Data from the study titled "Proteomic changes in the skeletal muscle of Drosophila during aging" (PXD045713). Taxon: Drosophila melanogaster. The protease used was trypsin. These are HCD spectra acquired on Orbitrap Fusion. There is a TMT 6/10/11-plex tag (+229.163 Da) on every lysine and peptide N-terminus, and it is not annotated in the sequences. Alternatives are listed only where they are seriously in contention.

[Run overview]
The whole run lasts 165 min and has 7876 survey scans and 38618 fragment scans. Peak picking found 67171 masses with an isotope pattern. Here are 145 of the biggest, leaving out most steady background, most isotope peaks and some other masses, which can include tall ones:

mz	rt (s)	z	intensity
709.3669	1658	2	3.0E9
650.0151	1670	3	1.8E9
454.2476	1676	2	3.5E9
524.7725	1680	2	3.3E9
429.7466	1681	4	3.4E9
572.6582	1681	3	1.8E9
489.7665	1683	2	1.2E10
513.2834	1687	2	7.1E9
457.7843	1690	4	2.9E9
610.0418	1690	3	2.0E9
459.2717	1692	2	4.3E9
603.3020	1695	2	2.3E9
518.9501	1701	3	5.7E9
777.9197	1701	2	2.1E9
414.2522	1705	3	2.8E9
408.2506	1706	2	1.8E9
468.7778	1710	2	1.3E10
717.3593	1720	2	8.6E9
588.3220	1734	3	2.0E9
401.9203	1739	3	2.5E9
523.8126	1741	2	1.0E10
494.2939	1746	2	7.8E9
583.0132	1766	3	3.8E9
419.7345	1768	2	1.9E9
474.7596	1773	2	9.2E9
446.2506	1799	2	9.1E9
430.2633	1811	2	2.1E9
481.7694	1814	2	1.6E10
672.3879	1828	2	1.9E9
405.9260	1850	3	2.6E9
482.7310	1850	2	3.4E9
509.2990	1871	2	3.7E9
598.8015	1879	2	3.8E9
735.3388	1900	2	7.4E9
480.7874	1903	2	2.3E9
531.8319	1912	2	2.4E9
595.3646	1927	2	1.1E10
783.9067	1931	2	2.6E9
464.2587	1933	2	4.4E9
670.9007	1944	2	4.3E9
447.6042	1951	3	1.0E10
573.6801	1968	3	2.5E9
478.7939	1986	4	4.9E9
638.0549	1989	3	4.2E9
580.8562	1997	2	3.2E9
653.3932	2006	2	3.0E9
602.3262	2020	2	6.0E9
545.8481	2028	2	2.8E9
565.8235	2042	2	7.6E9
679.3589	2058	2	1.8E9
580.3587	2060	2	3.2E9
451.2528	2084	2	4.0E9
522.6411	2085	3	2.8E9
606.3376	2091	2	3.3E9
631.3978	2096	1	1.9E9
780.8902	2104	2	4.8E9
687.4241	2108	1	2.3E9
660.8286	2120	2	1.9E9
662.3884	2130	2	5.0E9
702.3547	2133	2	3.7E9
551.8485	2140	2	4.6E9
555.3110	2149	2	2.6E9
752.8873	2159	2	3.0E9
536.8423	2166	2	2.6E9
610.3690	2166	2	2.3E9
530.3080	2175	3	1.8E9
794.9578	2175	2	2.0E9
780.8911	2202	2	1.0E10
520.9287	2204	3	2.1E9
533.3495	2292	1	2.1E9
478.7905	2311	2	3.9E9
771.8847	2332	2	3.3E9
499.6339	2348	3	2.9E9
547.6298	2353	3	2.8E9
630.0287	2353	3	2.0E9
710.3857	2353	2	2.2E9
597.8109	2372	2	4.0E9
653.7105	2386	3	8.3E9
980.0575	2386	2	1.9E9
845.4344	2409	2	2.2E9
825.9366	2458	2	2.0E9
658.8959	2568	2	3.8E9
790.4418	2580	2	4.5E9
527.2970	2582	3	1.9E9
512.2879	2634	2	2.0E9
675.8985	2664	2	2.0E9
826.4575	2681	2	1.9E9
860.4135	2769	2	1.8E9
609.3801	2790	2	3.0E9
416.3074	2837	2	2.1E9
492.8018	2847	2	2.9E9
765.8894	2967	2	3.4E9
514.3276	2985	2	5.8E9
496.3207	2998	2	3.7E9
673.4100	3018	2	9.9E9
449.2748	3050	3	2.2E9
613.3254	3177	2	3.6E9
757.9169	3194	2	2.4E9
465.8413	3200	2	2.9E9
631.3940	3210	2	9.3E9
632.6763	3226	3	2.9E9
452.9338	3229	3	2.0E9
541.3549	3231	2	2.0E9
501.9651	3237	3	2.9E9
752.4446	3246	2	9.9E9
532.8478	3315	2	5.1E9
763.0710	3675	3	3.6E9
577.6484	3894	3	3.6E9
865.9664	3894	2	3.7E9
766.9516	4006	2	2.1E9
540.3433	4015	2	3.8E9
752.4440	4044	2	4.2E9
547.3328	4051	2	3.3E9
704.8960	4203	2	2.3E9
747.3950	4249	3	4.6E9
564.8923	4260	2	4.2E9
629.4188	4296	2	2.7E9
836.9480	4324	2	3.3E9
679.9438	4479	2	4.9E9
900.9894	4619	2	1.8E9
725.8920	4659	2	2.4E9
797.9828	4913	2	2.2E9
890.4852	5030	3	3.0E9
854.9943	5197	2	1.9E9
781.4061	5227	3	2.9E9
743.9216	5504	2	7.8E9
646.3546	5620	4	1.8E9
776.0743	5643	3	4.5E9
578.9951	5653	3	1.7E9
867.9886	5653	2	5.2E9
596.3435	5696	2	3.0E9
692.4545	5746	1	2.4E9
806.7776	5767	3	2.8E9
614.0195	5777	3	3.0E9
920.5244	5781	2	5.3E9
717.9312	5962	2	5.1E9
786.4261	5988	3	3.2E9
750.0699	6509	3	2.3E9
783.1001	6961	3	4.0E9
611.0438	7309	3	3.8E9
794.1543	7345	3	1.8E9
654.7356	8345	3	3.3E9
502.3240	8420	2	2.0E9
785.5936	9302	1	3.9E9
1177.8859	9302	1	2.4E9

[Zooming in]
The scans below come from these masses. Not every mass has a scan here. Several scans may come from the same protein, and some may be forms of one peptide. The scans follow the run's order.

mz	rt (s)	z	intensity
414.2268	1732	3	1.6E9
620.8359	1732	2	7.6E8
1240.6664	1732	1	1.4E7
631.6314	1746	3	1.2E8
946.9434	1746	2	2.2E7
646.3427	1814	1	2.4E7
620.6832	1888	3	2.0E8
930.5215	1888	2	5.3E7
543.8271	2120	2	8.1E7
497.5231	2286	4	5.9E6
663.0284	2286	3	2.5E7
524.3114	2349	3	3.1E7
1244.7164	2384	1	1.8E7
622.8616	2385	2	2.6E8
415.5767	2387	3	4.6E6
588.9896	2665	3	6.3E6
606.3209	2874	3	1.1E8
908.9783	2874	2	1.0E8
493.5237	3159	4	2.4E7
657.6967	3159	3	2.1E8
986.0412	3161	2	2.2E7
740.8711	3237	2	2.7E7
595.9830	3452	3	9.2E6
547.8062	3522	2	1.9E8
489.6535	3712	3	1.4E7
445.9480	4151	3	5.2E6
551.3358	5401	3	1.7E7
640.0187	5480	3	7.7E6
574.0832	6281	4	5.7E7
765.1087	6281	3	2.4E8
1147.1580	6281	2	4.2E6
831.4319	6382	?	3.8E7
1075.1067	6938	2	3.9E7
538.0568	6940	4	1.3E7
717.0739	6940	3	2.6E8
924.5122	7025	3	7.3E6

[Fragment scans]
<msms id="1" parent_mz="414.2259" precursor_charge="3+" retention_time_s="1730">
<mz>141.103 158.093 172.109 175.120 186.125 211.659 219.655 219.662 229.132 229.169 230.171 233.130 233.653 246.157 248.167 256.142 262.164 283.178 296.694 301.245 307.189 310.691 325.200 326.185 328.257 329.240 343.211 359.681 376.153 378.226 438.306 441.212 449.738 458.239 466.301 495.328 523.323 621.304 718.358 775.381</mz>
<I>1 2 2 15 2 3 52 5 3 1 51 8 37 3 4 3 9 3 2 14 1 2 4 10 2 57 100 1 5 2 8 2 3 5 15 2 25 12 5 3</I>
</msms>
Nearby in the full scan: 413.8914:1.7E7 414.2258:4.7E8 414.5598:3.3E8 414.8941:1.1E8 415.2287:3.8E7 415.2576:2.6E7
Candidate sequences:
1. VHGPYDPAR | almost certain
Fragment annotation: y1-NH3+ = 158.093, y3++ = 172.109, y1+ = 175.120, y2-NH3+ = 229.132, cleaved tag = 230.171, b2++ = 233.653, y2+ = 246.157, b3++ = 262.164, a1+ = 301.245, b4++ = 310.691, y3-H2O+ = 325.200, y3-NH3+ = 326.185, b1+ = 329.240, y3+ = 343.211, y6++ = 359.681, internal-PYD = 376.153, a2+ = 438.306, y4-NH3+ = 441.212, b6++ = 449.738, y4+ = 458.239, b2+ = 466.301, a3+ = 495.328, b3+ = 523.323, y5+ = 621.304, y6+ = 718.358, y7+ = 775.381

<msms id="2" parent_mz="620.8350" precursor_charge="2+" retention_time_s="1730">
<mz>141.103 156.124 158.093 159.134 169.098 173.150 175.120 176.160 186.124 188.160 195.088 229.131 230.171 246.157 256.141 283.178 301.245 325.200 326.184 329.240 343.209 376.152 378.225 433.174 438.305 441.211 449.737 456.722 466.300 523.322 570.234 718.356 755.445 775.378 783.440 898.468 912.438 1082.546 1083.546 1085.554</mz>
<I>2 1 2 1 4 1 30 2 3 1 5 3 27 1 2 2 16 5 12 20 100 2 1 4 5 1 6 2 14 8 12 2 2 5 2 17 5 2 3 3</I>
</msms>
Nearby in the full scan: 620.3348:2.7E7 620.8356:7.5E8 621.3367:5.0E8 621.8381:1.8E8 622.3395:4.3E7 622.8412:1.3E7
Same neutral mass as scan 1, in a different charge state and at about the same time. Recurring here: scan 1's b2+, b3+, b6++, y1+, y2+, y3+, y6+ and y7+.
Candidate sequences:
1. VHGPYDPAR | almost certain
Fragment annotation: internal-PA-CO = 141.103, y1-NH3+ = 158.093, internal-PA = 169.098, y1+ = 175.120, internal-HG = 195.088, y2-NH3+ = 229.131, cleaved tag = 230.171, y2+ = 246.157, a1+ = 301.245, y3-H2O+ = 325.200, y3-NH3+ = 326.184, b1+ = 329.240, y3+ = 343.209, internal-PYD = 376.152, internal-GPYD = 433.174, a2+ = 438.305, y4-NH3+ = 441.211, b6++ = 449.737, y8++ = 456.722, b2+ = 466.300, b3+ = 523.322, y6+ = 718.356, a5+ = 755.445, y7+ = 775.378, b5+ = 783.440, b6+ = 898.468, y8+ = 912.438

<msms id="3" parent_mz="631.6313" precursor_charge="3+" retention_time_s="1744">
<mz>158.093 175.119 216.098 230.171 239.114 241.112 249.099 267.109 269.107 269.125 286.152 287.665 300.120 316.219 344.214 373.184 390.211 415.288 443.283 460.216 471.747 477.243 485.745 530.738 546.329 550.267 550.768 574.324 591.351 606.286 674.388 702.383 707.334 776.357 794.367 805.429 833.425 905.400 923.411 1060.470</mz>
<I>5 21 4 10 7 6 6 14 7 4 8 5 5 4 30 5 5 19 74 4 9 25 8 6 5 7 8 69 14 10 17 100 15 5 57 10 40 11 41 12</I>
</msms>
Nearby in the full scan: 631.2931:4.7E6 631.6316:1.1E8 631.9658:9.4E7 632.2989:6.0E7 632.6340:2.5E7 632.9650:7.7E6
Candidate sequences:
1. NVMQMHESTESSQR | almost certain
Fragment annotation: y1-NH3+ = 158.093, y1+ = 175.119, internal-SQ = 216.098, cleaved tag = 230.171, internal-HE-CO = 239.114, internal-MH-CO = 241.112, internal-HE-H2O = 249.099, internal-HE = 267.109, internal-MH = 269.107, y2-NH3+ = 286.152, a1+ = 316.219, b1+ = 344.214, y3-NH3+ = 373.184, y3+ = 390.211, a2+ = 415.288, b2+ = 443.283, y4-NH3+ = 460.216, y4+ = 477.243, b6++ = 485.745, y9++ = 530.738, a3+ = 546.329, b7++ = 550.267, b7++ isotope = 550.768, b3+ = 574.324, y5+ = 606.286, a4+ = 674.388, b4+ = 702.383, y6+ = 707.334, y7-H2O+ = 776.357, y7+ = 794.367, a5+ = 805.429, b5+ = 833.425, y8-H2O+ = 905.400, y8+ = 923.411, y9+ = 1060.470

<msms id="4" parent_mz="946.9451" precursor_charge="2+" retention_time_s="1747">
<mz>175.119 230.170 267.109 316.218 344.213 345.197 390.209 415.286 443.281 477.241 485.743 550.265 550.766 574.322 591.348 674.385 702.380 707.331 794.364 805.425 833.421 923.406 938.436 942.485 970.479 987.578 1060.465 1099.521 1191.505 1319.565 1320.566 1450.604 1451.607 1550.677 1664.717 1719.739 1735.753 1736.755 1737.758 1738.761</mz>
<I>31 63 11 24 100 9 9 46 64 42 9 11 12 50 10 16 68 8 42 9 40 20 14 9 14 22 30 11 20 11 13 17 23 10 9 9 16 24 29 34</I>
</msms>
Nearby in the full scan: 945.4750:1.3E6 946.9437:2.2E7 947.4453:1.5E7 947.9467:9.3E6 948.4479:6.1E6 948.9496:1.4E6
Same neutral mass as scan 3, in a different charge state and at about the same time. Recurring here: that scan's b7++, y1+, y3+, y4+, y6+, y7+, y8+ and y9+.
Candidate sequences:
1. NVMQMHESTESSQR | almost certain
Fragment annotation: y1+ = 175.119, cleaved tag = 230.170, internal-HE = 267.109, a1+ = 316.218, b1+ = 344.213, y3+ = 390.209, a2+ = 415.286, b2+ = 443.281, y4+ = 477.241, b7++ = 550.265, b7++ isotope = 550.766, b3+ = 574.322, a4+ = 674.385, b4+ = 702.380, y6+ = 707.331, y7+ = 794.364, a5+ = 805.425, b5+ = 833.421, y8+ = 923.406, precursor-NH3++ = 938.436, a6+ = 942.485, b6+ = 970.479, y9+ = 1060.465, b7+ = 1099.521, y10+ = 1191.505, y11+ = 1319.565, y11+ isotope = 1320.566, y12+ = 1450.604, y12+ isotope = 1451.607

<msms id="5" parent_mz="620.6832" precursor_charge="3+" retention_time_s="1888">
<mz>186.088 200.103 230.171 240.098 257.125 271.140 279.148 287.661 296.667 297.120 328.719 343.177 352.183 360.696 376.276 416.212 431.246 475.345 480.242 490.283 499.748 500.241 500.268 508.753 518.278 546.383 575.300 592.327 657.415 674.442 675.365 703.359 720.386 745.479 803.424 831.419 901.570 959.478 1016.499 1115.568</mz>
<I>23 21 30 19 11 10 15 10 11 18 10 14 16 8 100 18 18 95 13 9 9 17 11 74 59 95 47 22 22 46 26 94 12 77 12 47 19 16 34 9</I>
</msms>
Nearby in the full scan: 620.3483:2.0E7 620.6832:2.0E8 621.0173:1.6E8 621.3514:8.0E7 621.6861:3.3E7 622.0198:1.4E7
Candidate sequences:
1. GSGSGQQQGVAQAVK | almost certain
Fragment annotation: internal-GQ = 186.088, internal-AQ = 200.103, cleaved tag = 230.171, internal-QQ = 257.125, internal-AQA = 271.140, y1+ = 376.276, b3+ = 431.246, y2+ = 475.345, a4+ = 490.283, b4-H2O+ = 500.268, b4+ = 518.278, y3+ = 546.383, b5+ = 575.300, y4-NH3+ = 657.415, y4+ = 674.442, a6+ = 675.365, b6+ = 703.359, y5+ = 745.479, a7+ = 803.424, b7+ = 831.419, y7+ = 901.570, b8+ = 959.478, b9+ = 1016.499, b10+ = 1115.568

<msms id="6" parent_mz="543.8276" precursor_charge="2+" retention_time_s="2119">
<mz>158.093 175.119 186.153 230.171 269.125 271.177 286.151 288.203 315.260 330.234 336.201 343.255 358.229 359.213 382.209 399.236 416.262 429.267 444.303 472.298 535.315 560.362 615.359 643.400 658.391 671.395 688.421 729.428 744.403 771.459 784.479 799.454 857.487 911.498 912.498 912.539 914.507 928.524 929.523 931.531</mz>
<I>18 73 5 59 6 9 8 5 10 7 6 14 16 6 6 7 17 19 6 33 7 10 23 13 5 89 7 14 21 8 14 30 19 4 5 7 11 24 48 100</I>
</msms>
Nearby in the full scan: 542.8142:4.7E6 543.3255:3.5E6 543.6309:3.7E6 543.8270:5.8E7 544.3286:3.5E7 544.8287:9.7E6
Candidate sequences:
1. LEAQQLR | more likely than not
Fragment annotation: y1-NH3+ = 158.093, y1+ = 175.119, cleaved tag = 230.171, y2-NH3+ = 271.177, y2+ = 288.203, a1+ = 315.260, b1+ = 343.255, y3-NH3+ = 399.236, y3+ = 416.262, a2+ = 444.303, b2+ = 472.298, precursor-NH3++ = 535.315, y5+ = 615.359, a4+ = 643.400, b4+ = 671.395, y6+ = 744.403, a5+ = 771.459, b5+ = 799.454, b6+ = 912.539

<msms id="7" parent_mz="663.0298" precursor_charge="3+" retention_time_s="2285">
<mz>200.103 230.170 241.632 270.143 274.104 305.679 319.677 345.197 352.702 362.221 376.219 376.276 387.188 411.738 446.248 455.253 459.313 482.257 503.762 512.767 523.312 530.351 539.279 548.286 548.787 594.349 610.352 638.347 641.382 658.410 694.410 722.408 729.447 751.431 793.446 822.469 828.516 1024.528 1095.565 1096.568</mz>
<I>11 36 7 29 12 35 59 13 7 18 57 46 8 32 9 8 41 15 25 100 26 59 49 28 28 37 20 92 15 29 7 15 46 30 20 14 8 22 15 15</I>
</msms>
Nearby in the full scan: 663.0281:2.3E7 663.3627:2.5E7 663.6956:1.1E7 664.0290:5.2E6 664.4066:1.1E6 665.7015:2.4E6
Candidate sequences:
1. DHGVIASDAVAQAM[Oxidation]K | almost certain
Fragment annotation: internal-AQ = 200.103, cleaved tag = 230.170, b2++ = 241.632, b3++ = 270.143, internal-ASD = 274.104, b4++ = 319.677, b1+ = 345.197, b5++ = 376.219, y1+ = 376.276, internal-IASD = 387.188, b6++ = 411.738, b7-H2O++ = 446.248, b7++ = 455.253, y2-CH4SO+ = 459.313, b2+ = 482.257, b8-H2O++ = 503.762, b8++ = 512.767, y2+ = 523.312, y3-CH4SO+ = 530.351, b3+ = 539.279, b9++ = 548.286, b9++ isotope = 548.787, y3+ = 594.349, a4+ = 610.352, b4+ = 638.347, y4-CH4SO+ = 658.410, y4+ = 722.408, y5-CH4SO+ = 729.447, b5+ = 751.431, y5+ = 793.446, b6+ = 822.469, y6-CH4SO+ = 828.516, b8+ = 1024.528, b9+ = 1095.565, b9+ isotope = 1096.568

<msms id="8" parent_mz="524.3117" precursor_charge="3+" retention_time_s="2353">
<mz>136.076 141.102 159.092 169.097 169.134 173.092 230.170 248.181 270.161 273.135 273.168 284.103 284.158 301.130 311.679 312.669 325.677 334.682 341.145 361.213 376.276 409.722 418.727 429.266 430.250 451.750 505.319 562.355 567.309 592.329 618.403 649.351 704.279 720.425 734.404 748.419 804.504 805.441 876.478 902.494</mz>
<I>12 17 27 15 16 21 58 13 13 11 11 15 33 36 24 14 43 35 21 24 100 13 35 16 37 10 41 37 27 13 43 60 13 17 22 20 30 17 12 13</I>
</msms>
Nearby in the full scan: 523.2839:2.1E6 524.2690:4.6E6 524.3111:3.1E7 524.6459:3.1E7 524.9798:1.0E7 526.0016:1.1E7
Candidate sequences:
1. AEHTVSVLEK | almost certain
Fragment annotation: cleaved tag = 230.170, b3++ = 284.158, b4-H2O++ = 325.677, b4++ = 334.682, y1+ = 376.276, b6-H2O++ = 418.727, b2+ = 430.250, y2+ = 505.319, b3+ = 567.309, y3+ = 618.403, y5+ = 804.504

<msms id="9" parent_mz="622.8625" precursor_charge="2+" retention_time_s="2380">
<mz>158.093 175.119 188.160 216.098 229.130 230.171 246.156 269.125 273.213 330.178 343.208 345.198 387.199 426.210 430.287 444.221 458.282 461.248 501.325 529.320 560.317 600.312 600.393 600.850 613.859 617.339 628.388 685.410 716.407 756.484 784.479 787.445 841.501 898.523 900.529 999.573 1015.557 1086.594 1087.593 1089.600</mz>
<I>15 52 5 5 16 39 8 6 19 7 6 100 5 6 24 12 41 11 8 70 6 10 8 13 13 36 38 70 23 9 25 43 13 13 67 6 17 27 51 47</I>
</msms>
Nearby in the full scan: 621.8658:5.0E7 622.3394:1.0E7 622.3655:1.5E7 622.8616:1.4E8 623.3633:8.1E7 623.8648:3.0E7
Candidate sequences:
1. DIAVGVGGTAR | almost certain
Fragment annotation: y1-NH3+ = 158.093, y1+ = 175.119, internal-GGT = 216.098, y2-NH3+ = 229.130, cleaved tag = 230.171, y2+ = 246.156, y3-NH3+ = 330.178, b1+ = 345.198, y4-NH3+ = 387.199, a2+ = 430.287, y5-NH3+ = 444.221, b2+ = 458.282, y5+ = 461.248, a3+ = 501.325, b3+ = 529.320, y6+ = 560.317, y7-NH3+ = 600.312, a4+ = 600.393, precursor-H2O++ = 613.859, y7+ = 617.339, b4+ = 628.388, b5+ = 685.410, y8+ = 716.407, a6+ = 756.484, b6+ = 784.479, y9+ = 787.445, b7+ = 841.501, b8+ = 898.523, y10+ = 900.529, b9+ = 999.573

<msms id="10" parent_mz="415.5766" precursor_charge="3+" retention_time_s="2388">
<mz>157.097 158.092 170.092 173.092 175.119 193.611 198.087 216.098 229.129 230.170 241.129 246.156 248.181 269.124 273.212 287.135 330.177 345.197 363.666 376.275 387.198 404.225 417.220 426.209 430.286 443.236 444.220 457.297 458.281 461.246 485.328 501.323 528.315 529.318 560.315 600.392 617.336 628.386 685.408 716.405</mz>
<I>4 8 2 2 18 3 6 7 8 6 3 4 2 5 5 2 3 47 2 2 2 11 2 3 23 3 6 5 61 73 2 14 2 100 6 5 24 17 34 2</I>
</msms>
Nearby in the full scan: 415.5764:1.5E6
Same neutral mass as scan 9, at another charge and at about the same time. The peaks in common include scan 9's b4+, b5+, y1+, y2+, y5+, y6+, y7+ and y8+.
Candidate sequences:
1. DIAVGVGGTAR | almost certain
Fragment annotation: internal-VG = 157.097, y1-NH3+ = 158.092, internal-TA = 173.092, y1+ = 175.119, y4-H2O++ = 193.611, internal-GGT-H2O = 198.087, internal-GGT = 216.098, y2-NH3+ = 229.129, cleaved tag = 230.170, y2+ = 246.156, internal-GGTA = 287.135, y3-NH3+ = 330.177, b1+ = 345.197, y4-NH3+ = 387.198, y4+ = 404.225, a2+ = 430.286, y5-H2O+ = 443.236, y5-NH3+ = 444.220, b2+ = 458.281, y5+ = 461.246, a3+ = 501.323, b3+ = 529.318, y6+ = 560.315, a4+ = 600.392, y7+ = 617.336, b4+ = 628.386, b5+ = 685.408, y8+ = 716.405

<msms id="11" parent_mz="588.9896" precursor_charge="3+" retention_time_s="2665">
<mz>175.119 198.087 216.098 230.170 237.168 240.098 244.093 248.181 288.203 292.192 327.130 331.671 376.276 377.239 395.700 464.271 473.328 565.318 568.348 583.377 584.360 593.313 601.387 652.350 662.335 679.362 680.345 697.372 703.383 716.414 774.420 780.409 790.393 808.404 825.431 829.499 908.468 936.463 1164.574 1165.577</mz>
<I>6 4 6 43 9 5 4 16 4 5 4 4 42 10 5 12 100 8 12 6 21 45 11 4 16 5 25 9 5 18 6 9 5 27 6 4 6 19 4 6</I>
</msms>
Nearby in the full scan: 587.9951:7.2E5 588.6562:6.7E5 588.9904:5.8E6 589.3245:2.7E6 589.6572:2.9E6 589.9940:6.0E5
Candidate sequences:
1. FSESQQLDQPK | almost certain
Fragment annotation: internal-SQ-H2O = 198.087, internal-SQ = 216.098, cleaved tag = 230.170, y2++ = 237.168, internal-DQ = 244.093, y1+ = 376.276, b1+ = 377.239, b2+ = 464.271, y2+ = 473.328, a3+ = 565.318, y3-H2O+ = 583.377, y3-NH3+ = 584.360, b3+ = 593.313, y3+ = 601.387, a4+ = 652.350, b4-H2O+ = 662.335, b4+ = 680.345, y4+ = 716.414, a5+ = 780.409, b5-H2O+ = 790.393, b5+ = 808.404, y5+ = 829.499, a6+ = 908.468, b6+ = 936.463, b8+ = 1164.574

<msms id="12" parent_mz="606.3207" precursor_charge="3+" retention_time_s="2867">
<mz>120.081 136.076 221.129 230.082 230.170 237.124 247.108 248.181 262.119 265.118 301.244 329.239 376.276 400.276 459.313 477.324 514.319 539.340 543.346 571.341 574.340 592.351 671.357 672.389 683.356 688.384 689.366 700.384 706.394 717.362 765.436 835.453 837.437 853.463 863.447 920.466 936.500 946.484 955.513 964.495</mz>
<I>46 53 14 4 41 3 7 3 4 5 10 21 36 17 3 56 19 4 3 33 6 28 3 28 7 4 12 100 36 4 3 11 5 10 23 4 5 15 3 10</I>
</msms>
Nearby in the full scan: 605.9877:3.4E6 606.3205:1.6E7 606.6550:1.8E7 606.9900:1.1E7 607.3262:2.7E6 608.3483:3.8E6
Candidate sequences:
1. VANGEYTFNDTK | almost certain
Fragment annotation: imm. F = 120.081, imm. Y = 136.076, cleaved tag = 230.170, internal-YT-CO = 237.124, internal-YT-H2O = 247.108, internal-FN = 262.119, internal-YT = 265.118, a1+ = 301.244, b1+ = 329.239, y1+ = 376.276, b2+ = 400.276, y2-H2O+ = 459.313, y2+ = 477.324, b3+ = 514.319, a4+ = 543.346, b4+ = 571.341, y3-H2O+ = 574.340, y3+ = 592.351, a5+ = 672.389, b5-NH3+ = 683.356, y4-H2O+ = 688.384, y4-NH3+ = 689.366, b5+ = 700.384, y4+ = 706.394, y5-H2O+ = 835.453, y5+ = 853.463, b6+ = 863.447, y6-H2O+ = 936.500, b7-H2O+ = 946.484, b7+ = 964.495

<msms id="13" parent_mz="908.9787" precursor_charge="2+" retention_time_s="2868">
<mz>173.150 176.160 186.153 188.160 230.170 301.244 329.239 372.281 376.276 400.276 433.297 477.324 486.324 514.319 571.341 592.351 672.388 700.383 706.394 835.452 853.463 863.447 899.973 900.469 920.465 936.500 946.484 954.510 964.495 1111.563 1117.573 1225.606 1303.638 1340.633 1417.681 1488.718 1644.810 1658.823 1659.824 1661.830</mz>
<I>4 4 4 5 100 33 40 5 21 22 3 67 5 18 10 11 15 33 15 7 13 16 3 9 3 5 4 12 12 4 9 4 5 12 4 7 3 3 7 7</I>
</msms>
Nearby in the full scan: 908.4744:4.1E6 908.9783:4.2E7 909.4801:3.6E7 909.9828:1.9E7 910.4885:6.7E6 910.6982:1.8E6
The same neutral mass as scan 12, at another charge and at about the same time. Shared peaks include scan 12's b5+, b6+, b7+, y1+, y2+, y3+, y4+ and y5+.
Candidate sequences:
1. VANGEYTFNDTK | almost certain
Fragment annotation: cleaved tag = 230.170, a1+ = 301.244, b1+ = 329.239, a2+ = 372.281, y1+ = 376.276, b2+ = 400.276, y2+ = 477.324, a3+ = 486.324, b3+ = 514.319, b4+ = 571.341, y3+ = 592.351, a5+ = 672.388, b5+ = 700.383, y4+ = 706.394, y5-H2O+ = 835.452, y5+ = 853.463, b6+ = 863.447, precursor-H2O++ = 899.973, precursor-NH3++ = 900.469, y6-H2O+ = 936.500, b7-H2O+ = 946.484, y6+ = 954.510, b7+ = 964.495, b8+ = 1111.563, y7+ = 1117.573, b9+ = 1225.606, y9+ = 1303.638, b10+ = 1340.633, y10+ = 1417.681, y11+ = 1488.718

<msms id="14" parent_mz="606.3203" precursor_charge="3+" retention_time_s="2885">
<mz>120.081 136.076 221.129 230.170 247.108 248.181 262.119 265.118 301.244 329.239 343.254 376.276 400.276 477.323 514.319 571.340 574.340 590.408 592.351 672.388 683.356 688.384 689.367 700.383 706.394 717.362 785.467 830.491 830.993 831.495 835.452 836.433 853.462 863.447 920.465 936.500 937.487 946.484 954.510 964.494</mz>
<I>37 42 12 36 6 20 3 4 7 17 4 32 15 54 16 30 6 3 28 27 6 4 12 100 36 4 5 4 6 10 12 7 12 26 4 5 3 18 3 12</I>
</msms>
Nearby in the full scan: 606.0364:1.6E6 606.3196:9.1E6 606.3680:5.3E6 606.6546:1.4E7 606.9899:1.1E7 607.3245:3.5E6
Same precursor as scan 12 and at about the same time. Shared peaks include that scan's b5+, b6+, b7+, y1+, y2+, y3+, y4+ and y5+.
Candidate sequences:
1. VANGEYTFNDTK | almost certain
Fragment annotation: imm. F = 120.081, imm. Y = 136.076, cleaved tag = 230.170, internal-YT-H2O = 247.108, internal-FN = 262.119, internal-YT = 265.118, a1+ = 301.244, b1+ = 329.239, y1+ = 376.276, b2+ = 400.276, y2+ = 477.323, b3+ = 514.319, b4+ = 571.340, y3-H2O+ = 574.340, y3+ = 592.351, a5+ = 672.388, b5-NH3+ = 683.356, y4-H2O+ = 688.384, y4-NH3+ = 689.367, b5+ = 700.383, y4+ = 706.394, y5-H2O+ = 835.452, y5-NH3+ = 836.433, y5+ = 853.462, b6+ = 863.447, y6-H2O+ = 936.500, y6-NH3+ = 937.487, b7-H2O+ = 946.484, y6+ = 954.510, b7+ = 964.494

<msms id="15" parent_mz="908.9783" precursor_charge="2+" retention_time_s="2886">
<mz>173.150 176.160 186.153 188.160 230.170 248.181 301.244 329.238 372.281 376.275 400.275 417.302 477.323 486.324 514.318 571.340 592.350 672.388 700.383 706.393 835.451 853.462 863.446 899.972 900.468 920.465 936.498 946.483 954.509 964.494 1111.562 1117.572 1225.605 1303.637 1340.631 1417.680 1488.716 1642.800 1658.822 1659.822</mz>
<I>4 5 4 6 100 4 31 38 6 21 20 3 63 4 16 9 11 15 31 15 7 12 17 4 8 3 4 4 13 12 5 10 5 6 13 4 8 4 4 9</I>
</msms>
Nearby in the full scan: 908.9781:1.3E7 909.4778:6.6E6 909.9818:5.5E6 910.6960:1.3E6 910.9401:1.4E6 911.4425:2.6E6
The same precursor as scan 13 and at about the same time. Shared peaks include scan 13's y3+, y4+, y5+, y6+, y7+, y9+, y10+ and y11+.
Candidate sequences:
1. VANGEYTFNDTK | almost certain
Fragment annotation: cleaved tag = 230.170, a1+ = 301.244, b1+ = 329.238, a2+ = 372.281, y1+ = 376.275, b2+ = 400.275, y2+ = 477.323, a3+ = 486.324, b3+ = 514.318, b4+ = 571.340, y3+ = 592.350, a5+ = 672.388, b5+ = 700.383, y4+ = 706.393, y5-H2O+ = 835.451, y5+ = 853.462, b6+ = 863.446, precursor-H2O++ = 899.972, precursor-NH3++ = 900.468, y6-H2O+ = 936.498, b7-H2O+ = 946.483, y6+ = 954.509, b7+ = 964.494, b8+ = 1111.562, y7+ = 1117.572, b9+ = 1225.605, y9+ = 1303.637, b10+ = 1340.631, y10+ = 1417.680, y11+ = 1488.716

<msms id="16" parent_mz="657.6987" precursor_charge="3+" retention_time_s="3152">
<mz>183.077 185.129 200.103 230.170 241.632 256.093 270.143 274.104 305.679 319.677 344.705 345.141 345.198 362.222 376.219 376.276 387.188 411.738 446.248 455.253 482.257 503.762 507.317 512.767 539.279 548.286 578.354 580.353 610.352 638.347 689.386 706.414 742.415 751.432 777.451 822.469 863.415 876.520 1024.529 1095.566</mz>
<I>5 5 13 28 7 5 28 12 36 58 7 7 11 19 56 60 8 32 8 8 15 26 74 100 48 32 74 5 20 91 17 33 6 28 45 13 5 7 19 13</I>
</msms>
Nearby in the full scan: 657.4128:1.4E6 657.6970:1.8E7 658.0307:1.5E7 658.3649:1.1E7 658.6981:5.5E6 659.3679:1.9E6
Compared with scan 7, this peptide measures about 15.99 Da lighter. Recurring here: scan 7's b6+, b6++, b7++, b8+, b8++, b9+, b9++ and y1+. Moved by the same mass: that scan's y2+ to 507.317, y3+ to 578.354, y4+ to 706.414, y5+ to 777.451.
Candidate sequences:
1. DHGVIASDAVAQAMK | almost certain
Fragment annotation: internal-IA = 185.129, internal-AQ = 200.103, cleaved tag = 230.170, b2++ = 241.632, internal-ASD-H2O = 256.093, b3++ = 270.143, internal-ASD = 274.104, b4++ = 319.677, internal-ASDA = 345.141, b1+ = 345.198, b5++ = 376.219, y1+ = 376.276, internal-IASD = 387.188, b6++ = 411.738, b7-H2O++ = 446.248, b7++ = 455.253, b2+ = 482.257, b8-H2O++ = 503.762, y2+ = 507.317, b8++ = 512.767, b3+ = 539.279, b9++ = 548.286, y3+ = 578.354, a4+ = 610.352, b4+ = 638.347, y4-NH3+ = 689.386, y4+ = 706.414, b5+ = 751.432, y5+ = 777.451, b6+ = 822.469, y6+ = 876.520, b8+ = 1024.529, b9+ = 1095.566

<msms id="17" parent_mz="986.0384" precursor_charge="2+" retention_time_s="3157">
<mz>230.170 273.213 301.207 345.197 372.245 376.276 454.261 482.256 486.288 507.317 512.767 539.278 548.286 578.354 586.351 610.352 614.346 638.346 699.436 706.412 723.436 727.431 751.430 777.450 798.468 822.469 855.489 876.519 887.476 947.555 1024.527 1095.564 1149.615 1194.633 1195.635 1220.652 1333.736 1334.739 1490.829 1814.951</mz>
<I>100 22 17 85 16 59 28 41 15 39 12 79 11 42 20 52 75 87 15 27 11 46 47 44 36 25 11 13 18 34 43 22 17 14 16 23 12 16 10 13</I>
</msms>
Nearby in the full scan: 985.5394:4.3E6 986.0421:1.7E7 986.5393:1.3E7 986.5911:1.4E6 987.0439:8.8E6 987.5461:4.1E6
The same neutral mass as scan 16, at another charge and at about the same time. Shared peaks include scan 16's b9+, b9++, y1+, y2+, y3+, y4+, y5+ and y6+.
Candidate sequences:
1. DHGVIASDAVAQAMK | almost certain
Fragment annotation: cleaved tag = 230.170, b1+ = 345.197, y1+ = 376.276, a2+ = 454.261, b2+ = 482.256, y2+ = 507.317, b8++ = 512.767, b3+ = 539.278, b9++ = 548.286, y3+ = 578.354, a4+ = 610.352, b4+ = 638.346, y4+ = 706.412, a5+ = 723.436, b5+ = 751.430, y5+ = 777.450, b6+ = 822.469, y6+ = 876.519, y7+ = 947.555, b8+ = 1024.527, b9+ = 1095.564, y9+ = 1149.615, b10+ = 1194.633, b10+ isotope = 1195.635, y10+ = 1220.652, y11+ = 1333.736, y11+ isotope = 1334.739

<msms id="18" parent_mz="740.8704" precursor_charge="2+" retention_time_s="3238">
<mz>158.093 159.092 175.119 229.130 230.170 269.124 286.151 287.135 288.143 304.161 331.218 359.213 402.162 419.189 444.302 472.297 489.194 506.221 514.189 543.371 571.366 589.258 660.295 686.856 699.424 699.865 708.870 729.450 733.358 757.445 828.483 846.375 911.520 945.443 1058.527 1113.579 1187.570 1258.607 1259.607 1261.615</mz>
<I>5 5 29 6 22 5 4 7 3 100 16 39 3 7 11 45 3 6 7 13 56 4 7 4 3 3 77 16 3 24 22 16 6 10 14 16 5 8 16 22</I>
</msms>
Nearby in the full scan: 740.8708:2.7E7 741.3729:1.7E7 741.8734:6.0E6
Candidate sequences:
1. ELVWAM[Oxidation]SDER | almost certain
Fragment annotation: y1-NH3+ = 158.093, imm. W = 159.092, y1+ = 175.119, cleaved tag = 230.170, y2-H2O+ = 286.151, y2-NH3+ = 287.135, y2+ = 304.161, a1+ = 331.218, b1+ = 359.213, y3-NH3+ = 402.162, y3+ = 419.189, a2+ = 444.302, b2+ = 472.297, y4-NH3+ = 489.194, y4+ = 506.221, a3+ = 543.371, b3+ = 571.366, y5-CH4SO+ = 589.258, y6-CH4SO+ = 660.295, precursor-CH4SO++ = 708.870, a4+ = 729.450, b4+ = 757.445, b5+ = 828.483, y7-CH4SO+ = 846.375, b6-CH4SO+ = 911.520, y8-CH4SO+ = 945.443, y9-CH4SO+ = 1058.527, b8-CH4SO+ = 1113.579

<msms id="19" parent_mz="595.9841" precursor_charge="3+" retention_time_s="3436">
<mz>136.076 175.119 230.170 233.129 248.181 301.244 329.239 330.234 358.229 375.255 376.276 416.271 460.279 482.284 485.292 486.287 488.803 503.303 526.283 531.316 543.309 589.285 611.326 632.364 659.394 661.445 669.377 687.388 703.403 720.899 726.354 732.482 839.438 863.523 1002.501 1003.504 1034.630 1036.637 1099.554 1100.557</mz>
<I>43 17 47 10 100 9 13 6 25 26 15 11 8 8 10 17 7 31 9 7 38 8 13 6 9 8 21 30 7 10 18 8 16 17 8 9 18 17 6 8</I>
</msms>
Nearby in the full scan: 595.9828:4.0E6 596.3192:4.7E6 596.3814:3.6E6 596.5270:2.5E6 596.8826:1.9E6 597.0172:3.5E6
Candidate sequences:
1. SVSPSPYLDELGHR | almost certain
Fragment annotation: imm. Y = 136.076, y1+ = 175.119, cleaved tag = 230.170, b2+ = 416.271, y4+ = 482.284, b3-H2O+ = 485.292, b3+ = 503.303, y5+ = 611.326, a5+ = 659.394, b5-H2O+ = 669.377, b5+ = 687.388, y6+ = 726.354, y7+ = 839.438, y8+ = 1002.501, y8+ isotope = 1003.504, y9+ = 1099.554, y9+ isotope = 1100.557
Probably co-isolated: VMATALK/2 at m/z 596.38, with y1+ = 376.276, b2+ = 460.279, b3+ = 531.316, b4+ = 632.364, y4+ = 661.445, b5+ = 703.403, y5+ = 732.482, y6+ = 863.523

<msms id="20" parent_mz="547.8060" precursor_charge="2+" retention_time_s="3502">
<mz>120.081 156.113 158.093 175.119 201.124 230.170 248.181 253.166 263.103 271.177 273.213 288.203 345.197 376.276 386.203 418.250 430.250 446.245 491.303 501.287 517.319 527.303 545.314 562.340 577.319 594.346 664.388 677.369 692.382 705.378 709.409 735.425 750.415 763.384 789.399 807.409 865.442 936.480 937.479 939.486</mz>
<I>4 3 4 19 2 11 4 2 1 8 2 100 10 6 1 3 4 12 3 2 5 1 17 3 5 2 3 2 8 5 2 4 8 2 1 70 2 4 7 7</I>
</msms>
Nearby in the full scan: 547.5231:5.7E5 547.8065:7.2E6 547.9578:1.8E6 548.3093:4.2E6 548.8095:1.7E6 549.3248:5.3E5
Candidate sequences:
1. DTVFDLR | almost certain
Fragment annotation: imm. F = 120.081, y1-NH3+ = 158.093, y1+ = 175.119, internal-TV = 201.124, cleaved tag = 230.170, internal-FD = 263.103, y2-NH3+ = 271.177, y2+ = 288.203, b1+ = 345.197, y3-NH3+ = 386.203, a2+ = 418.250, b2+ = 446.245, a3+ = 517.319, b3-H2O+ = 527.303, b3+ = 545.314, a4+ = 664.388, b4+ = 692.382, y6+ = 750.415, b5-H2O+ = 789.399, b5+ = 807.409

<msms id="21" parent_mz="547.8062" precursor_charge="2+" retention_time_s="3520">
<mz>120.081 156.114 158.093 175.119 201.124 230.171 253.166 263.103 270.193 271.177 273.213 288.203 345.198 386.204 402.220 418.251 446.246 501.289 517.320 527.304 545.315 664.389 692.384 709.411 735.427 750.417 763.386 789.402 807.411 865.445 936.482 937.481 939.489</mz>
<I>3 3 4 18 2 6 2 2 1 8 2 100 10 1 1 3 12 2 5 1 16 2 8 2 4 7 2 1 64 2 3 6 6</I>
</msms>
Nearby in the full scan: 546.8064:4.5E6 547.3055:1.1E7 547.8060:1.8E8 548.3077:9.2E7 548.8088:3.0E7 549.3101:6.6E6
The same precursor as scan 20 and at about the same time. Recurring here: scan 20's b1+, b2+, b3+, b4+, b5+, y1+, y2+ and y6+.
Candidate sequences:
1. DTVFDLR | almost certain
Fragment annotation: imm. F = 120.081, y1-NH3+ = 158.093, y1+ = 175.119, internal-TV = 201.124, cleaved tag = 230.171, internal-FD = 263.103, y2-H2O+ = 270.193, y2-NH3+ = 271.177, y2+ = 288.203, b1+ = 345.198, y3-NH3+ = 386.204, a2+ = 418.251, b2+ = 446.246, a3+ = 517.320, b3-H2O+ = 527.304, b3+ = 545.315, a4+ = 664.389, b4+ = 692.384, y6+ = 750.417, b5-H2O+ = 789.402, b5+ = 807.411

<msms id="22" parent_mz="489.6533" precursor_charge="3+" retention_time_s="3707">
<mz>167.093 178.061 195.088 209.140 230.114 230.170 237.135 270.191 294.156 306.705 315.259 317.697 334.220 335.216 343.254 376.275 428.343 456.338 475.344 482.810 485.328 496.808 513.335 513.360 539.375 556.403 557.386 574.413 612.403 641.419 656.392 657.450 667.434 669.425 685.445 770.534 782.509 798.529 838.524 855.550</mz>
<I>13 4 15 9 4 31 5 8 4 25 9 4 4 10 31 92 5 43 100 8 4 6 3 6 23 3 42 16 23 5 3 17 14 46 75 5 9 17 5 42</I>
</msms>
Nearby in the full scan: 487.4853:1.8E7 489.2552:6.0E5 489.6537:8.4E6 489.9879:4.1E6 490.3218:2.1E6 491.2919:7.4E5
Candidate sequences:
1. LITQIGHVK | almost certain
Fragment annotation: internal-GH-CO = 167.093, internal-GH = 195.088, internal-HV-CO = 209.140, internal-TQ = 230.114, cleaved tag = 230.170, internal-HV = 237.135, internal-GHV = 294.156, y3++ = 306.705, a1+ = 315.259, y4++ = 335.216, b1+ = 343.254, y1+ = 376.275, a2+ = 428.343, b2+ = 456.338, y2+ = 475.344, b7++ = 496.808, b3-H2O+ = 539.375, b3+ = 557.386, y3+ = 612.403, a4+ = 657.450, b4-H2O+ = 667.434, y4+ = 669.425, b4+ = 685.445, a5+ = 770.534, y5+ = 782.509, b5+ = 798.529, b6-NH3+ = 838.524, b6+ = 855.550

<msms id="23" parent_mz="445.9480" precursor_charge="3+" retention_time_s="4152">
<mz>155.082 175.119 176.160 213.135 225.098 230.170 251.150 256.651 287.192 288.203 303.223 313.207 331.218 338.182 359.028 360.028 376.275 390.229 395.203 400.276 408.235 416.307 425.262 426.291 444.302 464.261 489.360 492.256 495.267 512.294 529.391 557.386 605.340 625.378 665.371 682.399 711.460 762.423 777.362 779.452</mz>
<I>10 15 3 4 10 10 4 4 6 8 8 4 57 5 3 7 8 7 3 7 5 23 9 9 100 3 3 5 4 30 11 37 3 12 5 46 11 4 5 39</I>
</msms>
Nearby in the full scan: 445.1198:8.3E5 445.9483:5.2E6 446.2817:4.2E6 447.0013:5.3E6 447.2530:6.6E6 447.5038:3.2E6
Candidate sequences:
1. TLIPGLSHLR | almost certain
Fragment annotation: internal-PG = 155.082, y1+ = 175.119, y3++ = 213.135, internal-SH = 225.098, cleaved tag = 230.170, internal-HL = 251.150, y4++ = 256.651, y2+ = 288.203, a1+ = 303.223, b1+ = 331.218, internal-LSH = 338.182, y7++ = 390.229, internal-GLSH = 395.203, y3-NH3+ = 408.235, a2+ = 416.307, y3+ = 425.262, b2-H2O+ = 426.291, b2+ = 444.302, internal-PGLSH = 492.256, y4-NH3+ = 495.267, y4+ = 512.294, a3+ = 529.391, b3+ = 557.386, internal-PGLSHL = 605.340, y5+ = 625.378, y6-NH3+ = 665.371, y6+ = 682.399, b5+ = 711.460, y7-NH3+ = 762.423, y7+ = 779.452

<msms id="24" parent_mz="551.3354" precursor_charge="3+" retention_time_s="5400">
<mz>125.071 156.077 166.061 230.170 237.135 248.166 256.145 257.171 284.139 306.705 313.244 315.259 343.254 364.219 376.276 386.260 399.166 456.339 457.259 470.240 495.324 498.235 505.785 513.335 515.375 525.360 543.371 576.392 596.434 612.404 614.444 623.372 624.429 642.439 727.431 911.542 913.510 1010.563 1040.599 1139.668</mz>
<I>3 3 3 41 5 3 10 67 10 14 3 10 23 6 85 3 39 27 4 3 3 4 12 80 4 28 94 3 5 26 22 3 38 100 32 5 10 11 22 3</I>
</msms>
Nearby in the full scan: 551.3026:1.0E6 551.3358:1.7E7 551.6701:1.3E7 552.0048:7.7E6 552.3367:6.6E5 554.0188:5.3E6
Candidate sequences:
1. IISVPWDVHK | almost certain
Fragment annotation: cleaved tag = 230.170, internal-VH = 237.135, internal-PW-CO = 256.145, y2++ = 257.171, internal-PW = 284.139, y3++ = 306.705, a1+ = 315.259, b1+ = 343.254, y4++ = 364.219, y1+ = 376.276, internal-PWD = 399.166, b2+ = 456.339, y5++ = 457.259, internal-SVPW = 470.240, y2-H2O+ = 495.324, internal-VPWD = 498.235, y6++ = 505.785, y2+ = 513.335, a3+ = 515.375, b3-H2O+ = 525.360, b3+ = 543.371, y3+ = 612.404, a4+ = 614.444, b4-H2O+ = 624.429, b4+ = 642.439, y4+ = 727.431, y5+ = 913.510, y6+ = 1010.563, b7+ = 1040.599, b8+ = 1139.668

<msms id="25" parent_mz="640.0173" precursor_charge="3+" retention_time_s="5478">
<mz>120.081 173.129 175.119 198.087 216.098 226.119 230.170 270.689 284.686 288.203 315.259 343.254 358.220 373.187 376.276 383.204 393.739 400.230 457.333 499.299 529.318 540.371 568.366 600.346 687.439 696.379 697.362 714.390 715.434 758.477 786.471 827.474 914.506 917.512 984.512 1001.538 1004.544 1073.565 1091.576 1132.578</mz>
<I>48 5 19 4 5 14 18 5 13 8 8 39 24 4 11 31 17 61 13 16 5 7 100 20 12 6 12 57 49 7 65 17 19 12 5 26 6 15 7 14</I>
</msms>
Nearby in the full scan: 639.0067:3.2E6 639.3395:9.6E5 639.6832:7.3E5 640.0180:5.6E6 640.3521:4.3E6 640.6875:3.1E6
Candidate sequences:
1. LPQFAMSSINTVPQR | almost certain
Fragment annotation: imm. F = 120.081, y1+ = 175.119, internal-NT-H2O = 198.087, internal-NT = 216.098, internal-PQ = 226.119, cleaved tag = 230.170, a1+ = 315.259, b1+ = 343.254, internal-PQF = 373.187, y3-NH3+ = 383.204, y3+ = 400.230, y4+ = 499.299, a3+ = 540.371, b3+ = 568.366, y5+ = 600.346, a4+ = 687.439, y6-H2O+ = 696.379, y6-NH3+ = 697.362, y6+ = 714.390, b4+ = 715.434, a5+ = 758.477, b5+ = 786.471, y7+ = 827.474, y8+ = 914.506, b6+ = 917.512, y9-NH3+ = 984.512, y9+ = 1001.538, b7+ = 1004.544, b8-H2O+ = 1073.565, b8+ = 1091.576, y10+ = 1132.578

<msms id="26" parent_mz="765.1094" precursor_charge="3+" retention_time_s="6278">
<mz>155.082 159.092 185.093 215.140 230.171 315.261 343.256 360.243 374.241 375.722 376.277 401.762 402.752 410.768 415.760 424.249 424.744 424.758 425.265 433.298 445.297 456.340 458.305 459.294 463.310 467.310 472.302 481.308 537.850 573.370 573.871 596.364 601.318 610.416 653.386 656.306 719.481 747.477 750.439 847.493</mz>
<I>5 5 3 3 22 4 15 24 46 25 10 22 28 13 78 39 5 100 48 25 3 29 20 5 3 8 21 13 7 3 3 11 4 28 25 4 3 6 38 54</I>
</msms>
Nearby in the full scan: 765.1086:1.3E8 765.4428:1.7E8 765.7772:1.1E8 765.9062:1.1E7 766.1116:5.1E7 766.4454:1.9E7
Candidate sequences:
1. LLPGHTIIAWDPPGYGK | almost certain
Fragment annotation: internal-PG = 155.082, imm. W = 159.092, internal-TI = 215.140, cleaved tag = 230.171, a1+ = 315.261, b1+ = 343.256, b5++ = 374.241, y5++ = 375.722, y1+ = 376.277, b6-H2O++ = 415.760, y6++ = 424.249, y2+ = 433.298, b2+ = 456.340, b7-H2O++ = 472.302, b7++ = 481.308, b8++ = 537.850, b9++ = 573.370, b9++ isotope = 573.871, y3+ = 596.364, y9-H2O++ = 601.318, b4+ = 610.416, y4+ = 653.386, a5+ = 719.481, b5+ = 747.477, y5+ = 750.439, y6+ = 847.493

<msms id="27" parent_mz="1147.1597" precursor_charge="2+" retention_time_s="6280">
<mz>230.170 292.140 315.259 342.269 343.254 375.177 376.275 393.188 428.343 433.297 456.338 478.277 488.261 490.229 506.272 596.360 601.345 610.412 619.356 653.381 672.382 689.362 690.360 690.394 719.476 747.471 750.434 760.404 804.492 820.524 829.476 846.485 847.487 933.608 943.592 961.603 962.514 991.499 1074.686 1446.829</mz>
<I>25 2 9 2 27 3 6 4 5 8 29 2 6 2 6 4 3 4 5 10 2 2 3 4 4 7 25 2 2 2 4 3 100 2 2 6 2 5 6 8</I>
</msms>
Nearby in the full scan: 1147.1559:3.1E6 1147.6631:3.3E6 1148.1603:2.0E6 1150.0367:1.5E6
The same neutral mass as scan 26, in a different charge state and at about the same time. The peaks in common include scan 26's b4+, b5+, y1+, y2+, y3+, y4+, y5+ and y6+.
Candidate sequences:
1. LLPGHTIIAWDPPGYGK | almost certain
Fragment annotation: cleaved tag = 230.170, internal-PGH = 292.140, a1+ = 315.259, b1+ = 343.254, y1+ = 376.275, internal-PGHT = 393.188, a2+ = 428.343, y2+ = 433.297, b2+ = 456.338, internal-PGHTI = 506.272, y3+ = 596.360, b4+ = 610.412, internal-PGHTII = 619.356, y4+ = 653.381, a5+ = 719.476, b5+ = 747.471, y5+ = 750.434, y6+ = 847.487, a7+ = 933.608, b7-H2O+ = 943.592, b7+ = 961.603, y7+ = 962.514, b8+ = 1074.686, b11+ = 1446.829

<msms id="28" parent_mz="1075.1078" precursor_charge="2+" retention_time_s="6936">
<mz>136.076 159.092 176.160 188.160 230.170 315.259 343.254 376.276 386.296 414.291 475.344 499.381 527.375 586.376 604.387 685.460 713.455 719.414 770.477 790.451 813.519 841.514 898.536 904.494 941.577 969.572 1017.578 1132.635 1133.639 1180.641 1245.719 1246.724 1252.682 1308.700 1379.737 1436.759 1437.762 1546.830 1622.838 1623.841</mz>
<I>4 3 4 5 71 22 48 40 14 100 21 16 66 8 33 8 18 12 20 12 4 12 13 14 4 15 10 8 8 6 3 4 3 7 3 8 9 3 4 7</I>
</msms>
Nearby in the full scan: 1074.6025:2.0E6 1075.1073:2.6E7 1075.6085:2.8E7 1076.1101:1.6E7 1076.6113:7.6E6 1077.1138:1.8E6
Candidate sequences:
1. LAIWGAGAYLNADEVK | almost certain
Fragment annotation: imm. Y = 136.076, imm. W = 159.092, cleaved tag = 230.170, a1+ = 315.259, b1+ = 343.254, y1+ = 376.276, a2+ = 386.296, b2+ = 414.291, y2+ = 475.344, a3+ = 499.381, b3+ = 527.375, y3-H2O+ = 586.376, y3+ = 604.387, a4+ = 685.460, b4+ = 713.455, y4+ = 719.414, b5+ = 770.477, y5+ = 790.451, a6+ = 813.519, b6+ = 841.514, b7+ = 898.536, y6+ = 904.494, a8+ = 941.577, b8+ = 969.572, y7+ = 1017.578, b9+ = 1132.635, b9+ isotope = 1133.639, y8+ = 1180.641, b10+ = 1245.719, b10+ isotope = 1246.724, y10+ = 1308.700, y11+ = 1379.737, y12+ = 1436.759, y12+ isotope = 1437.762, y13+ = 1622.838, y13+ isotope = 1623.841

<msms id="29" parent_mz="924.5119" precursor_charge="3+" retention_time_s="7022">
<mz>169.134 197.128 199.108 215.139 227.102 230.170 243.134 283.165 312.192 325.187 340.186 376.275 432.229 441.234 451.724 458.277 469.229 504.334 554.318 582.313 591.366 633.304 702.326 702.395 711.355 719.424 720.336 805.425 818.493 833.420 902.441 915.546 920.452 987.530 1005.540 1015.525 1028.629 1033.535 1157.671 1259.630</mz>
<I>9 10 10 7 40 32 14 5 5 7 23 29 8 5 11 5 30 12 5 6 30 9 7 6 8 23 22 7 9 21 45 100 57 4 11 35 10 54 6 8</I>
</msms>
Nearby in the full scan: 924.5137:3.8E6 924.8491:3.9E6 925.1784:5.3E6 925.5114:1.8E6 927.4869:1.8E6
Candidate sequences:
1. SDNSSISIPEIELEIPVQSQK | almost certain
Fragment annotation: internal-PV-CO = 169.134, internal-PV = 197.128, internal-PE-CO = 199.108, internal-EI-CO = 215.139, internal-PE = 227.102, cleaved tag = 230.170, internal-EI = 243.134, internal-PVQ = 325.187, internal-IPE = 340.186, y1+ = 376.275, b2+ = 432.229, y6++ = 458.277, internal-PEIE = 469.229, y2+ = 504.334, internal-PEIEL = 582.313, y3+ = 591.366, b4+ = 633.304, b5-H2O+ = 702.326, y4-NH3+ = 702.395, internal-PEIELE = 711.355, y4+ = 719.424, b5+ = 720.336, a6+ = 805.425, y5+ = 818.493, b6+ = 833.420, b7-H2O+ = 902.441, y6+ = 915.546, b7+ = 920.452, a8+ = 1005.540, b8-H2O+ = 1015.525, y7+ = 1028.629, b8+ = 1033.535, y8+ = 1157.671, b10+ = 1259.630

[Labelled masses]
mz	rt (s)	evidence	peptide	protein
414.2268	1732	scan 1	VHGPYDPAR	ATPsynF
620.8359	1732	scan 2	VHGPYDPAR	ATPsynF
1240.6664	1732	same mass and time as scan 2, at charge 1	VHGPYDPAR	ATPsynF
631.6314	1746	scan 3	NVMQMHESTESSQR	zormin
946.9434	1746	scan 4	NVMQMHESTESSQR	zormin
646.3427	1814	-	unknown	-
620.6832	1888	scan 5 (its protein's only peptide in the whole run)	GSGSGQQQGVAQAVK	GstT4 (rests on one peptide)
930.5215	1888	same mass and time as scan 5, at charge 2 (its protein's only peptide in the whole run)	GSGSGQQQGVAQAVK	GstT4 (rests on one peptide)
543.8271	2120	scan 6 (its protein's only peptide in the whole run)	LEAQQLR (uncertain)	mRpS26, if the peptide is right (rests on one peptide)
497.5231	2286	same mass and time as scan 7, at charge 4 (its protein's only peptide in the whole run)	DHGVIASDAVAQAM[Oxidation]K	Pcmt (rests on one peptide)
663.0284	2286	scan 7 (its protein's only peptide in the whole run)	DHGVIASDAVAQAM[Oxidation]K	Pcmt (rests on one peptide)
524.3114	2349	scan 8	AEHTVSVLEK	zormin
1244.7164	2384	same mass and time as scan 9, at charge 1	DIAVGVGGTAR	zormin
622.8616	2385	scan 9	DIAVGVGGTAR	zormin
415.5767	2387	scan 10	DIAVGVGGTAR	zormin
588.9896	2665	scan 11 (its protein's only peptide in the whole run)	FSESQQLDQPK	LD18032p (Q9VIK7) (rests on one peptide)
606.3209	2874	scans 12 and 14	VANGEYTFNDTK	Galactose mutarotase (B5RJN5)
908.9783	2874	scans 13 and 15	VANGEYTFNDTK	Galactose mutarotase (B5RJN5)
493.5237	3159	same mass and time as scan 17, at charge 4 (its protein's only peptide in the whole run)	DHGVIASDAVAQAMK	Pcmt (rests on one peptide)
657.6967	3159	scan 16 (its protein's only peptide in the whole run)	DHGVIASDAVAQAMK	Pcmt (rests on one peptide)
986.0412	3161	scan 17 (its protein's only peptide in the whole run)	DHGVIASDAVAQAMK	Pcmt (rests on one peptide)
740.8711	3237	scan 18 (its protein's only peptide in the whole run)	ELVWAM[Oxidation]SDER	GEO10850p1 (Q9VE57) (rests on one peptide)
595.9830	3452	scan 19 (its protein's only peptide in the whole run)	SVSPSPYLDELGHR	blo (rests on one peptide)
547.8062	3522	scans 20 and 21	DTVFDLR	Galactose mutarotase (B5RJN5)
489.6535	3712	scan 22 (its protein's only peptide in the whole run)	LITQIGHVK	jef (rests on one peptide)
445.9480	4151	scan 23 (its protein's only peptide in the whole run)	TLIPGLSHLR	ND-49 (rests on one peptide)
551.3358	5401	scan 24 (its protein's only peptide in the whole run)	IISVPWDVHK	Hydr1 (rests on one peptide)
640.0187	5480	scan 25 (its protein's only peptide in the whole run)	LPQFAMSSINTVPQR	p120ctn (rests on one peptide)
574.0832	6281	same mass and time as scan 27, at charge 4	LLPGHTIIAWDPPGYGK	SD22712p (Q8MRU8)
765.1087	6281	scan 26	LLPGHTIIAWDPPGYGK	SD22712p (Q8MRU8)
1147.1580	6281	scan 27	LLPGHTIIAWDPPGYGK	SD22712p (Q8MRU8)
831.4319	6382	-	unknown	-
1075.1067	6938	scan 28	LAIWGAGAYLNADEVK	SD22712p (Q8MRU8)
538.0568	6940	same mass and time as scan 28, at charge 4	LAIWGAGAYLNADEVK	SD22712p (Q8MRU8)
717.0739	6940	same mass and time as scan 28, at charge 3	LAIWGAGAYLNADEVK	SD22712p (Q8MRU8)
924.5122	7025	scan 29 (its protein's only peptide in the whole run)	SDNSSISIPEIELEIPVQSQK	Zpr1 (rests on one peptide)

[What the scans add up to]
- Scans 3, 4, 8, 9 and 10: 3 peptides of Zormin, isoform J (zormin, M9PBJ1). These scans cover residues 445-454, 3133-3146 and 3574-3584 of its 3664 residues.
- Scans 12, 13, 14, 15, 20 and 21: 2 peptides of Galactose mutarotase (CG32444-RA, B5RJN5). These scans cover residues 103-114 and 244-250 of its 383 residues.
- Scans 26, 27 and 28: 2 peptides of SD22712p (CG5377, Q8MRU8). These scans cover residues 69-85 and 143-158 of its 278 residues.